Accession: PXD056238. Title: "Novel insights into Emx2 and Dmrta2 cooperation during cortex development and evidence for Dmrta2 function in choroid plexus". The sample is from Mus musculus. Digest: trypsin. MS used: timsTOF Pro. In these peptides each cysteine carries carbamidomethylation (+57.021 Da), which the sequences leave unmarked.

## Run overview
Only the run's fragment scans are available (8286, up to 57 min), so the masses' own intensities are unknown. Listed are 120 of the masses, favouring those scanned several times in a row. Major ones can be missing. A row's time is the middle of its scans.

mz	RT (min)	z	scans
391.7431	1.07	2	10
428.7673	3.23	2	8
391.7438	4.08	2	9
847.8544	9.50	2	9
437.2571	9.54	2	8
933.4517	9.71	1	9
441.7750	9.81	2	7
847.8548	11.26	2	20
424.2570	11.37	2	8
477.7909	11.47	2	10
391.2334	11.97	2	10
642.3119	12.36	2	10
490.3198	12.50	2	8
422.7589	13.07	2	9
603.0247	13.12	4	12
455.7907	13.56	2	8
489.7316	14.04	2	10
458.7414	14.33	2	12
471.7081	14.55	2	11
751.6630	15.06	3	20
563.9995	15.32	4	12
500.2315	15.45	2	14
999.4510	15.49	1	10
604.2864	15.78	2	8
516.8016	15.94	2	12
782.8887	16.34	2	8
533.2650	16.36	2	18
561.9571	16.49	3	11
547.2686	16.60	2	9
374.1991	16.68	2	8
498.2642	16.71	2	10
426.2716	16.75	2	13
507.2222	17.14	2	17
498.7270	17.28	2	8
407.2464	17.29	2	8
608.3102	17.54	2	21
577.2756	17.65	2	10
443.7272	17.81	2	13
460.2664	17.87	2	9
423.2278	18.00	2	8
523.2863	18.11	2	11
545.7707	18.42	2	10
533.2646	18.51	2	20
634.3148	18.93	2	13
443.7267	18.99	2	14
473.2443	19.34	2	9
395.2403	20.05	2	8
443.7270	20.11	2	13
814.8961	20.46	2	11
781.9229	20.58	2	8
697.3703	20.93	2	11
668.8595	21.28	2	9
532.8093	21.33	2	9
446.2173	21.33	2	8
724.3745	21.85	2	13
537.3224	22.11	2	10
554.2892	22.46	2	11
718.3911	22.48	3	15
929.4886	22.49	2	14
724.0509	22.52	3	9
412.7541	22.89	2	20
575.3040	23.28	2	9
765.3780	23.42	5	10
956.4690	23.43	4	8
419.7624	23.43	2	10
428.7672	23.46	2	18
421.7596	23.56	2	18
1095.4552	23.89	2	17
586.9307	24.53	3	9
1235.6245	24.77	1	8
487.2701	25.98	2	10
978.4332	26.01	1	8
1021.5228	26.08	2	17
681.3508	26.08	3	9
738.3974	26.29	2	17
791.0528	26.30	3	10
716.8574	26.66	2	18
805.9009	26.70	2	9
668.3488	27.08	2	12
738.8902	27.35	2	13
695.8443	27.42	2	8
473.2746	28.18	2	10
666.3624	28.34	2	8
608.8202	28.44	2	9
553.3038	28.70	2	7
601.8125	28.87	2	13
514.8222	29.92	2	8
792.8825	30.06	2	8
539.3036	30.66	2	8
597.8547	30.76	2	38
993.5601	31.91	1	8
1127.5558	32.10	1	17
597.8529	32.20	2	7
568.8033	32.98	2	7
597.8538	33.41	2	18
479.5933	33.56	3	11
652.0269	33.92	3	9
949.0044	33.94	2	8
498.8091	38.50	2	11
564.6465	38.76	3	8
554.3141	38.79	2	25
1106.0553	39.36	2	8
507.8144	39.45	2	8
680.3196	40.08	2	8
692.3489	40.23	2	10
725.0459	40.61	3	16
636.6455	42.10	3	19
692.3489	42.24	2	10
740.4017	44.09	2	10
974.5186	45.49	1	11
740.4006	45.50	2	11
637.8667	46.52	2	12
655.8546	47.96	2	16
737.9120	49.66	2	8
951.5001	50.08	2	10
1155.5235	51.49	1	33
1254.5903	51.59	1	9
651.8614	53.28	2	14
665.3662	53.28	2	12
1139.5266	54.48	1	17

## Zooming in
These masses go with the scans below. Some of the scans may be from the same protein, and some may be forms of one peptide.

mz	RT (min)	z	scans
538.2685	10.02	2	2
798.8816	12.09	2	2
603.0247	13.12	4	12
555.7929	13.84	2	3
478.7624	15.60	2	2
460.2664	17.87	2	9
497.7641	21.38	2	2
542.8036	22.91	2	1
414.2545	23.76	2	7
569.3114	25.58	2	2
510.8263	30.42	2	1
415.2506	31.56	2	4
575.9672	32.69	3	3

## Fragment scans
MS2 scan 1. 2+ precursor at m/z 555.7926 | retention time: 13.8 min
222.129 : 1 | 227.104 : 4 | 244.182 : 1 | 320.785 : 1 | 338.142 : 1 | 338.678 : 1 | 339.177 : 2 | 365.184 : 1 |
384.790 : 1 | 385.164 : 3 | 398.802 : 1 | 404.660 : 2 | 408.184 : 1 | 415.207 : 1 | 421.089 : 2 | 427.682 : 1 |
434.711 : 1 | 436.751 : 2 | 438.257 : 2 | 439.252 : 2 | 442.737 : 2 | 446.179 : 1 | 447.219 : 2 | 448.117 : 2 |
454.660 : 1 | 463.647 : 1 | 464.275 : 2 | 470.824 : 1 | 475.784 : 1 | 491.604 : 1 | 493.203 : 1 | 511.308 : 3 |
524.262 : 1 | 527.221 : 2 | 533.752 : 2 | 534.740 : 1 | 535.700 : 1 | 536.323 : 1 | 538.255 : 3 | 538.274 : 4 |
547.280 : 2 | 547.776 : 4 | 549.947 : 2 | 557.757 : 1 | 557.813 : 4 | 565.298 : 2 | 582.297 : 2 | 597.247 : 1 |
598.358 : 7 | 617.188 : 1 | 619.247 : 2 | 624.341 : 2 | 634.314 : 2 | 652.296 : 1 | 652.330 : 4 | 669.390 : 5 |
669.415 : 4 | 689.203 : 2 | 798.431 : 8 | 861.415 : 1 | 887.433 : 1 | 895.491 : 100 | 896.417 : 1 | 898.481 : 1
Best hit: SQPEASPVAPK [high]
From: Tau-tubulin kinase 1 (Ttbk1, Q6PCN3)
Assignments: 598.358 (y6); 669.390 (y7); 798.431 (y8); 895.491 (y9); 547.280 (p-NH3(2+)); 227.104 (internal-PE)

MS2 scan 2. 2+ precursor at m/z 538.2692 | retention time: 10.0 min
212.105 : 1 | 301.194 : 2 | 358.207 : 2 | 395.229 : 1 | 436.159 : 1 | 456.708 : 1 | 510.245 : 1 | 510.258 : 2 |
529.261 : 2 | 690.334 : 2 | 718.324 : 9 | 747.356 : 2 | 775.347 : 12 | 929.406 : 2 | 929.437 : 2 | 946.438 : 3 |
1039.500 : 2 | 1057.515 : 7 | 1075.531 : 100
Best hit: GGGDR[Methyl]GGFGPGK [very low]
From: RNA-binding protein FUS (Fus, P56959), if the peptide is right
Assignments: 358.207 (y4); 395.229 (y8(2+)); 718.324 (b8); 775.347 (b9); 929.437 (b11); 456.708 (b11-NH3(2+)); 690.334 (a8); 747.356 (a9); 529.261 (p-H2O(2+)); 1075.531 (p)

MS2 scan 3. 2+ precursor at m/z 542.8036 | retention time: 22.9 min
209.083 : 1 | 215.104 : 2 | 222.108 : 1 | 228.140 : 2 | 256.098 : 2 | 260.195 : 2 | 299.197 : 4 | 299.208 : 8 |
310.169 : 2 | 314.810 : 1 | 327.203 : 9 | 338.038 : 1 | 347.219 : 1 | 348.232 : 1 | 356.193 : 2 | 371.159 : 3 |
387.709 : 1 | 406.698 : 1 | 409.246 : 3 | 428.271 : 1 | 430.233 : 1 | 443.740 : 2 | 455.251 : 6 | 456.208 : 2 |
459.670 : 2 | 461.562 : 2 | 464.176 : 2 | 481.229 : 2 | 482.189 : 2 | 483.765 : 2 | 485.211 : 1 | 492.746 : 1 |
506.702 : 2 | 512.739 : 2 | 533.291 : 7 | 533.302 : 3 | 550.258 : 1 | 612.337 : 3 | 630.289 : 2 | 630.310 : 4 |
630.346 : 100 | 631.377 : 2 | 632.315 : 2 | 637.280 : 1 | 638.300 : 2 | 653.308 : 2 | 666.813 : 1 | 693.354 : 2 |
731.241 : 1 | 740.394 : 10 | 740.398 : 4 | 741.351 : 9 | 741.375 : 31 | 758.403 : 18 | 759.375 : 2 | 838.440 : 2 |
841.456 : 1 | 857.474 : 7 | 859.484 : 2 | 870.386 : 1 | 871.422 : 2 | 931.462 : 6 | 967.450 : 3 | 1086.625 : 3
Best hit: GGLVQPGESLK [very high]
From: Immunoglobulin heavy variable 5-2 (Ighv5-2, A0A0A6YVX8)
Assignments: 260.195 (y2); 533.291 (y5); 630.346 (y6); 758.403 (y7); 857.474 (y8); 327.203 (b4); 612.337 (y6-H2O); 740.394 (y7-H2O); 741.375 (y7-NH3); 299.208 (a4); 371.159 (internal-PGES)

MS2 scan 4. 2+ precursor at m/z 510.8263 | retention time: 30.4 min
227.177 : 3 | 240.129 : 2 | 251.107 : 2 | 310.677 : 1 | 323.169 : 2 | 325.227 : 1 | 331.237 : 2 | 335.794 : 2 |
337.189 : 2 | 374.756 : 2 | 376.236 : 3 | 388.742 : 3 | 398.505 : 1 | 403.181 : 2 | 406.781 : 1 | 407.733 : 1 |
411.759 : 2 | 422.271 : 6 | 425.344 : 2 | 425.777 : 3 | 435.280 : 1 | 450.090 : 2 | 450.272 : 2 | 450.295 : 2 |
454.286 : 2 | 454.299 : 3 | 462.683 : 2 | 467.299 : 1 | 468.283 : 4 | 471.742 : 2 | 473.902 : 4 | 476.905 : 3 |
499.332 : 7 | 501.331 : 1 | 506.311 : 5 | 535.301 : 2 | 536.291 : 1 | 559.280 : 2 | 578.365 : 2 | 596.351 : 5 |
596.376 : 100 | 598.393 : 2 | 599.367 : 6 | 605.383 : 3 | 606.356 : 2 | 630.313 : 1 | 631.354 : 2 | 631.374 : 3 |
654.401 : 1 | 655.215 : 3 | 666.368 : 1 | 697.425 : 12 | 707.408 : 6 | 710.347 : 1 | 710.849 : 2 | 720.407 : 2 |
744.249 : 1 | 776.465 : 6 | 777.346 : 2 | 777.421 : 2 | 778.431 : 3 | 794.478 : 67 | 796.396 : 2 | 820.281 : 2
Best hit: ILPTPPAALK [very high]
From: Inositol hexakisphosphate and diphosphoinositol-pentakisphosphate kinase 2 (Ppip5k2, Q6ZQB6)
Assignments: 331.237 (y3); 499.332 (y5); 596.376 (y6); 697.425 (y7); 794.478 (y8); 454.286 (y9(2+)); 227.177 (b2); 776.465 (y8-H2O); 388.742 (y8-H2O(2+)); 337.189 (internal-PPAA); 450.272 (internal-PPAAL)

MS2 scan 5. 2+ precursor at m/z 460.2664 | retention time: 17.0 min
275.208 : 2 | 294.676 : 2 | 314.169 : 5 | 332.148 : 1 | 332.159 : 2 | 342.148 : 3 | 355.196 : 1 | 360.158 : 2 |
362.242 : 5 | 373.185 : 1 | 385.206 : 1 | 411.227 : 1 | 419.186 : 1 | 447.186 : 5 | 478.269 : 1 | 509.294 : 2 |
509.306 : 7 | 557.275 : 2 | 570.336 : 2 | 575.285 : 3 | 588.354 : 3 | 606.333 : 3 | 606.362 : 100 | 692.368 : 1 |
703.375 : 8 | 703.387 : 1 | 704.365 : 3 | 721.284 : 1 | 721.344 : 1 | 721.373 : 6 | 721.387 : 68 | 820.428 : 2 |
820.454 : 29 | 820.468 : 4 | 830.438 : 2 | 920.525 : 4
Best hit: VVDPFSKK [very high]
From: Small ribosomal subunit protein eS1 (Rps3a, P97351)
Assignments: 275.208 (y2); 362.242 (y3); 509.306 (y4); 606.362 (y5); 721.387 (y6); 820.454 (y7); 314.169 (b3); 411.227 (b4); 588.354 (y5-H2O); 294.676 (y5-H2O(2+)); 703.375 (y6-H2O); 704.365 (y6-NH3); 332.159 (internal-PFS); 360.158 (internal-DPF); 447.186 (internal-DPFS)

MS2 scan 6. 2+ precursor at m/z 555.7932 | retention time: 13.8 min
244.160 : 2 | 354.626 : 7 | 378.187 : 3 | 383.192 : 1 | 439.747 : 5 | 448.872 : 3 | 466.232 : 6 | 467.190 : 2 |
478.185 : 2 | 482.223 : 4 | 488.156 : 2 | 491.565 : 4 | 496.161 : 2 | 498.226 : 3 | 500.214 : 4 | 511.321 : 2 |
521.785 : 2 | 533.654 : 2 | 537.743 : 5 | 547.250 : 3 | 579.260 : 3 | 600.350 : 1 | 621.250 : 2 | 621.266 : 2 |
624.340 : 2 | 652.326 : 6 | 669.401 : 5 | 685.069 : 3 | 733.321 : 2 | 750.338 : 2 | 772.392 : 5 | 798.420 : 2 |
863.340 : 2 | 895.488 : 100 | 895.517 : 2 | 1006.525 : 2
Same precursor as scan 1 and at about the same time. Recurring here: that scan's y7, y8 and y9.
Best hit: SQPEASPVAPK [high]
From: Tau-tubulin kinase 1 (Ttbk1, Q6PCN3)
Assignments: 511.321 (y5); 669.401 (y7); 798.420 (y8); 895.488 (y9); 1006.525 (y10-NH3); 482.223 (internal-PEASP)

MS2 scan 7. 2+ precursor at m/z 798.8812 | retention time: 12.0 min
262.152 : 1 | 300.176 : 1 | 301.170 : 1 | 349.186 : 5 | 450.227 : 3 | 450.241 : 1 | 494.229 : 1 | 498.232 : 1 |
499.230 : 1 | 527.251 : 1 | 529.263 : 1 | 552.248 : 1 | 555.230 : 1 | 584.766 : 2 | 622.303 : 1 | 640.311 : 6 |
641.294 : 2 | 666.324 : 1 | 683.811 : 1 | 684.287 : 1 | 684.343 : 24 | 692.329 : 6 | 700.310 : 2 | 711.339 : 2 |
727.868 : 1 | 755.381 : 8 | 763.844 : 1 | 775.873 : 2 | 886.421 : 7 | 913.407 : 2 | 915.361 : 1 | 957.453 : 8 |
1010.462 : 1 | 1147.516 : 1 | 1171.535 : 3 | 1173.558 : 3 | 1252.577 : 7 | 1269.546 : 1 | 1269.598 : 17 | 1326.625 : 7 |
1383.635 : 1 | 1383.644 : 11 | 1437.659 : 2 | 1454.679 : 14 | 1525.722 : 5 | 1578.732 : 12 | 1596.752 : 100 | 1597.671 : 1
Best hit: AAAGGPSQAMAPHTSSR [very high]
From: Inositol hexakisphosphate and diphosphoinositol-pentakisphosphate kinase 2 (Ppip5k2, Q6ZQB6)
Assignments: 262.152 (y2); 349.186 (y3); 450.227 (y4); 684.343 (y6); 755.381 (y7); 886.421 (y8); 957.453 (y9); 1269.598 (y12); 1326.625 (y13); 1383.644 (y14); 692.329 (y14(2+)); 1454.679 (y15); 1525.722 (y16); 640.311 (b8); 711.339 (b9); 913.407 (b11); 1010.462 (b12); 1147.516 (b13); 666.324 (y6-H2O); 1252.577 (y12-NH3); 683.811 (y14-NH3(2+)); 1437.659 (y15-NH3); 494.229 (b7-H2O); 622.303 (b8-H2O); 1596.752 (p)

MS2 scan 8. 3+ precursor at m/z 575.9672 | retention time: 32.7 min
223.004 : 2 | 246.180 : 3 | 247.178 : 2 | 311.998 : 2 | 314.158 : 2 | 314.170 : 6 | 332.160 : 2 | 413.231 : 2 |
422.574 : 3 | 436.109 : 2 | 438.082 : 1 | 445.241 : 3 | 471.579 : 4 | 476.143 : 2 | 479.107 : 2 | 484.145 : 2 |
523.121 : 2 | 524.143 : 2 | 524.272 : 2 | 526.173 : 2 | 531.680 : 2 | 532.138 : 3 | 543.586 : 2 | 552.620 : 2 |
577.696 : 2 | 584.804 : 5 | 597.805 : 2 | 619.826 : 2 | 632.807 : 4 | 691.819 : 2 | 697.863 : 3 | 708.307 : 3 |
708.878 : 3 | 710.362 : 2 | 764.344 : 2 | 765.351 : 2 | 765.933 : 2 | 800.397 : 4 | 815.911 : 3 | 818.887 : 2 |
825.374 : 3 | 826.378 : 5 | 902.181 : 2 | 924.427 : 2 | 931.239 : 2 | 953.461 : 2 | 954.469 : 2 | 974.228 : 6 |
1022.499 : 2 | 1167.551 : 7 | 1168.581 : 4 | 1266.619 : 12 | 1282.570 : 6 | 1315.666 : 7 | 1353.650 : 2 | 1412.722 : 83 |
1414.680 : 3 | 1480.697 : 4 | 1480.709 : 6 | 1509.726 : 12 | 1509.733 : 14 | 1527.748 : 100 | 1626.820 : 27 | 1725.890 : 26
Relative to scan 5, the neutral mass is about 806.36 Da heavier. The peaks in common include scan 5's b3. Shifted by that mass: that scan's y3 to 1168.581 (y9 here), y4 to 1315.666 (y10 here), y5 to 1412.722 (y11 here), y6 to 1527.748 (y12 here), y7 to 1626.820 (y13 here).
Best hit: VVDPFSKKDWYDVK [very high]
From: Small ribosomal subunit protein eS1 (Rps3a, P97351)
Assignments: 246.180 (y2); 524.272 (y4); 710.362 (y5); 825.374 (y6); 953.461 (y7); 1168.581 (y9); 584.804 (y9(2+)); 1315.666 (y10); 1412.722 (y11); 471.579 (y11(3+)); 1527.748 (y12); 1626.820 (y13); 314.170 (b3); 1480.709 (b12); 697.863 (y11-H2O(2+)); 1509.733 (y12-H2O); 1725.890 (p); 332.160 (internal-PFS)

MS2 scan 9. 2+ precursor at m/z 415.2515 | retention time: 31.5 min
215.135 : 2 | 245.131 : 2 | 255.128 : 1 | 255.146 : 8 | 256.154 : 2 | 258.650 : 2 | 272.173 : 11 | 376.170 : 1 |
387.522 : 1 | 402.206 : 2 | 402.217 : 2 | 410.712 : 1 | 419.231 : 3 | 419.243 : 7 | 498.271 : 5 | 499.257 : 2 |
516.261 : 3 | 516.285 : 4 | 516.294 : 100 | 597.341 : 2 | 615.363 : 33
Best hit: TLVPFPR [very high]
From: Decreased expression in renal and prostate cancer protein (Derpc, P0CG14)
Assignments: 272.173 (y2); 419.243 (y3); 516.294 (y4); 258.650 (y4(2+)); 615.363 (y5); 255.146 (y2-NH3); 402.217 (y3-NH3); 245.131 (internal-PF)

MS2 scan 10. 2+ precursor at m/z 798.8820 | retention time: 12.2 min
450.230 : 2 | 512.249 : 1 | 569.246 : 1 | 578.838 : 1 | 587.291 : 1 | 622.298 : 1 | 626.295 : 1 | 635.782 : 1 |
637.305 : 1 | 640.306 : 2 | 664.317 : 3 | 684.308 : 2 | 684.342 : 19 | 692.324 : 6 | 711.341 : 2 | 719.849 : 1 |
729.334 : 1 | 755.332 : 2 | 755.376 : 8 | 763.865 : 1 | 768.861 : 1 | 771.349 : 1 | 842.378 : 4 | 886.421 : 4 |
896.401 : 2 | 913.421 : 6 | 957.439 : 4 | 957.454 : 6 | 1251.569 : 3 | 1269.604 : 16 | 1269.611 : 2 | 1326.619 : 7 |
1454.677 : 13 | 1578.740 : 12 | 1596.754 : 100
Same precursor as scan 7 and at about the same time. Recurring here: scan 7's y6, y7, y8, y9, y12, y13, y14(2+) and y15.
Best hit: AAAGGPSQAMAPHTSSR [very high]
From: Inositol hexakisphosphate and diphosphoinositol-pentakisphosphate kinase 2 (Ppip5k2, Q6ZQB6)
Assignments: 450.230 (y4); 587.291 (y5); 684.342 (y6); 755.376 (y7); 886.421 (y8); 957.454 (y9); 1269.604 (y12); 1326.619 (y13); 692.324 (y14(2+)); 1454.677 (y15); 512.249 (b7); 640.306 (b8); 711.341 (b9); 842.378 (b10); 913.421 (b11); 1251.569 (y12-H2O); 626.295 (y12-H2O(2+)); 622.298 (b8-H2O); 896.401 (b11-NH3); 1596.754 (p)

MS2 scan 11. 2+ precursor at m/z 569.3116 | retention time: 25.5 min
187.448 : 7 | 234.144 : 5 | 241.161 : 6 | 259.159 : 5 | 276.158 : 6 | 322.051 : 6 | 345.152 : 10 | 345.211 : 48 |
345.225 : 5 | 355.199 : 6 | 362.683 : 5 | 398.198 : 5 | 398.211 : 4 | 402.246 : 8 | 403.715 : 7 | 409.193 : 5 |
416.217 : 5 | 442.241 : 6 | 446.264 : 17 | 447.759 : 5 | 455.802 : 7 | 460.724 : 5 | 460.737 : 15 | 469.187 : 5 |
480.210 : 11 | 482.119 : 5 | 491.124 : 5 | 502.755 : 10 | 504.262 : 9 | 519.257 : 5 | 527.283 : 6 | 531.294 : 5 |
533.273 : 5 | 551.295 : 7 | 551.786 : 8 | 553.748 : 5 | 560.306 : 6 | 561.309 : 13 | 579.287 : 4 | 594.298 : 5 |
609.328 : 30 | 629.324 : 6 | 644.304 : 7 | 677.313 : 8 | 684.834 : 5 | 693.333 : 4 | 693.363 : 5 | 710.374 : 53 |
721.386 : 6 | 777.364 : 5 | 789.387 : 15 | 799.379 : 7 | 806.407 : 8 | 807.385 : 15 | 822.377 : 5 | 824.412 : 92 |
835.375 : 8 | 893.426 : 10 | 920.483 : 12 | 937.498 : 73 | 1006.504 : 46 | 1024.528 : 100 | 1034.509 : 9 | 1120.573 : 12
Best hit: ISLNTYTPTK [very high]
From: Inositol hexakisphosphate and diphosphoinositol-pentakisphosphate kinase 2 (Ppip5k2, Q6ZQB6)
Assignments: 345.211 (y3); 446.264 (y4); 609.328 (y5); 710.374 (y6); 824.412 (y7); 937.498 (y8); 1024.528 (y9); 693.333 (y6-NH3); 806.407 (y7-H2O); 807.385 (y7-NH3); 920.483 (y8-NH3); 460.737 (y8-NH3(2+)); 1006.504 (y9-H2O); 504.262 (y9-NH3(2+)); 560.306 (p-H2O(2+)); 416.217 (internal-SLNT); 480.210 (internal-NTYT)

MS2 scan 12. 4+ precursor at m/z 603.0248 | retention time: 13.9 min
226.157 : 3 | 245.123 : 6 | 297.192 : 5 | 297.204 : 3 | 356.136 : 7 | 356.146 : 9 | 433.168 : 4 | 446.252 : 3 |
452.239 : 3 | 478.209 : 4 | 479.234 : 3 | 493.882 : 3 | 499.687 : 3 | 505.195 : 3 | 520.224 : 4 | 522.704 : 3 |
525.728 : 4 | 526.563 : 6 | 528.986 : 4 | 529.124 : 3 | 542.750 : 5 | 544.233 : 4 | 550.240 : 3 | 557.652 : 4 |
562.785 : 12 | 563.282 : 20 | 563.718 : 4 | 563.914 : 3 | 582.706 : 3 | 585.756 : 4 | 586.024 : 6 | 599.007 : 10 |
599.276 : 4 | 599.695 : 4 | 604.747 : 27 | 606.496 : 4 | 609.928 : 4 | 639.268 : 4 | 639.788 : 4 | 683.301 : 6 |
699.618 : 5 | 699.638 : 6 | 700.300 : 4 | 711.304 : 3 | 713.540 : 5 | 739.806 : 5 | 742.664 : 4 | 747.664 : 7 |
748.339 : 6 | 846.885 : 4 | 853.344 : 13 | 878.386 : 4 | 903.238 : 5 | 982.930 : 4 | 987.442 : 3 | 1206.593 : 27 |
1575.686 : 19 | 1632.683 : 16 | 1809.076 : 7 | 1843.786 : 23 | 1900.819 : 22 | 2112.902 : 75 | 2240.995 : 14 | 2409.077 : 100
Best hit: APKPDGPGGGPGGSHMGGNYGDDRR [high]
From: RNA-binding protein FUS (Fus, P56959)
Assignments: 446.252 (y3); 639.268 (y11(2+)); 711.304 (y13(2+)); 739.806 (y14(2+)); 1575.686 (y15); 1632.683 (y16); 563.914 (y17(3+)); 1843.786 (y19); 1900.819 (y20); 2112.902 (y22); 2240.995 (y23); 747.664 (y23(3+)); 297.192 (b3); 878.386 (y7-NH3); 2409.077 (p)

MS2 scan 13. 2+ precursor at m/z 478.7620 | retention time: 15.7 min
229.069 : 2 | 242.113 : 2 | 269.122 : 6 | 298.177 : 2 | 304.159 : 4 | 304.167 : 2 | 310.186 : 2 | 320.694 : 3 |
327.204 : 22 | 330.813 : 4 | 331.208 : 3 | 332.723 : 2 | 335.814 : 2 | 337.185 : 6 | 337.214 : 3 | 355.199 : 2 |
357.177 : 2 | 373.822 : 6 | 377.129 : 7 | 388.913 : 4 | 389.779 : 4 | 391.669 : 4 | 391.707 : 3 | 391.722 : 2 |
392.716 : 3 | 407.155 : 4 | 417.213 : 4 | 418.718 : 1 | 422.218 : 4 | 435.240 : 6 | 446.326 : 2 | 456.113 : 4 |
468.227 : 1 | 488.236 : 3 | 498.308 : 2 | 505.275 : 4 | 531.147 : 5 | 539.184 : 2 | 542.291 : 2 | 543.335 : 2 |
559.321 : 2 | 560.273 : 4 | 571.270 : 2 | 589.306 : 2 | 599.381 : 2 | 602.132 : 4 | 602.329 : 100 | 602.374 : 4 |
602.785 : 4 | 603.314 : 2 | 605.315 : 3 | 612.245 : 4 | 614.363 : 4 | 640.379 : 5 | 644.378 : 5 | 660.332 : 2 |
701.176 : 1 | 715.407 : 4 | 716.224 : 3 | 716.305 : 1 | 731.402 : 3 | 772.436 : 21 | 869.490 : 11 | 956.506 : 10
Best hit: SPGLPASTAR [very high]
From: Tau-tubulin kinase 1 (Ttbk1, Q6PCN3)
Assignments: 505.275 (y5); 602.329 (y6); 715.407 (y7); 772.436 (y8); 869.490 (y9); 435.240 (y9(2+)); 242.113 (b3); 355.199 (b4); 417.213 (y4-NH3); 337.185 (b4-H2O); 327.204 (a4); 357.177 (internal-PAST)

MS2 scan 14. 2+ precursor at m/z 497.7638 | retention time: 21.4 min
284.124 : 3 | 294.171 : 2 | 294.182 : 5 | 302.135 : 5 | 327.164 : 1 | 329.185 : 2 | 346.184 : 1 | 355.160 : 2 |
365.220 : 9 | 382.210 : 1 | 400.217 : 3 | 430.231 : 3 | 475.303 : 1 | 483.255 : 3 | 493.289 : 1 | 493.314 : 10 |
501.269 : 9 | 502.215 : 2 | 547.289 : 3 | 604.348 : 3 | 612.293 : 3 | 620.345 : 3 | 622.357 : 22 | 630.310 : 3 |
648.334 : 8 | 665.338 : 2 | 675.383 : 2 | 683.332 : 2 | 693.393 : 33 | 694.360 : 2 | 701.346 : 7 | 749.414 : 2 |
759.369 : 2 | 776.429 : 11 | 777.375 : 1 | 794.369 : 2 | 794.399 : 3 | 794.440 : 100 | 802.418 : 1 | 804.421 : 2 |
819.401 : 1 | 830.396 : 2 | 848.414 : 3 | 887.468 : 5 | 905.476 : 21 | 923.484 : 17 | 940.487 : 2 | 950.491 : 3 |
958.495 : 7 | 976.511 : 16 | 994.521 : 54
Best hit: AETAEKAFK [very high]
From: Immunoglobulin G-binding protein G (spg, P06654, Streptococcus sp.), a common contaminant
Assignments: 294.182 (y2); 365.220 (y3); 493.314 (y4); 622.357 (y5); 693.393 (y6); 794.440 (y7); 923.484 (y8); 302.135 (b3); 502.215 (b5); 630.310 (b6); 701.346 (b7); 848.414 (b8); 475.303 (y4-H2O); 604.348 (y5-H2O); 675.383 (y6-H2O); 776.429 (y7-H2O); 905.476 (y8-H2O); 284.124 (b3-H2O); 355.160 (b4-H2O); 612.293 (b6-H2O); 683.332 (b7-H2O); 994.521 (p); 329.185 (internal-AEK); 400.217 (internal-AEKA); 430.231 (internal-TAEK)

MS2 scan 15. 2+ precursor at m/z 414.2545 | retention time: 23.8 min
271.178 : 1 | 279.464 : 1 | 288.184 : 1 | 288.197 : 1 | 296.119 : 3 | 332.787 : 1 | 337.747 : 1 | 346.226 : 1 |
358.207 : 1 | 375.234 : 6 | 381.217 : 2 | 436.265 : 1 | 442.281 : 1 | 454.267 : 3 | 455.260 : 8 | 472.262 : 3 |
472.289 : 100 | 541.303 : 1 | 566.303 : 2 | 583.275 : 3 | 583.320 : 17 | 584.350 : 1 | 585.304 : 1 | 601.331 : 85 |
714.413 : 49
Best hit: LLEPLSR [high]
Assignments: 375.234 (y3); 472.289 (y4); 601.331 (y5); 714.413 (y6); 358.207 (y3-NH3); 455.260 (y4-NH3); 583.320 (y5-H2O)

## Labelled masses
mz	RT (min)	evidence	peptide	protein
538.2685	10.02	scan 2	GGGDR[Methyl]GGFGPGK (only a guess)	Fus, if the peptide is right
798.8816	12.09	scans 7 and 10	AAAGGPSQAMAPHTSSR	Ppip5k2
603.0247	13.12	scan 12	APKPDGPGGGPGGSHMGGNYGDDRR	Fus
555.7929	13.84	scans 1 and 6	SQPEASPVAPK	Ttbk1
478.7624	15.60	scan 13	SPGLPASTAR	Ttbk1
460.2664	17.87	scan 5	VVDPFSKK	Rps3a
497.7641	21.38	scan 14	AETAEKAFK	spg of Streptococcus sp., a contaminant
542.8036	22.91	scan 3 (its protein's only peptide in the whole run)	GGLVQPGESLK	Ighv5-2 (rests on one peptide)
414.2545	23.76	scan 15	LLEPLSR	-
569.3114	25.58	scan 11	ISLNTYTPTK	Ppip5k2
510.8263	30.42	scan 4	ILPTPPAALK	Ppip5k2
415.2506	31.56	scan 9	TLVPFPR	Derpc
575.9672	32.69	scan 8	VVDPFSKKDWYDVK	Rps3a

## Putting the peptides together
- Scans 1, 6 and 13: 2 peptides of Tau-tubulin kinase 1 (Ttbk1, Q6PCN3). These scans cover residues 1222-1231 and 1269-1279 of its 1308 residues.
- Scans 4, 7, 10 and 11: 3 peptides of Inositol hexakisphosphate and diphosphoinositol-pentakisphosphate kinase 2 (Ppip5k2, Q6ZQB6). These scans cover residues 1065-1084 and 1092-1108 of its 1129 residues.
- Scans 5 and 8: 2 peptides of Small ribosomal subunit protein eS1 (Rps3a, P97351). These scans cover residues 21-34 of its 264 residues.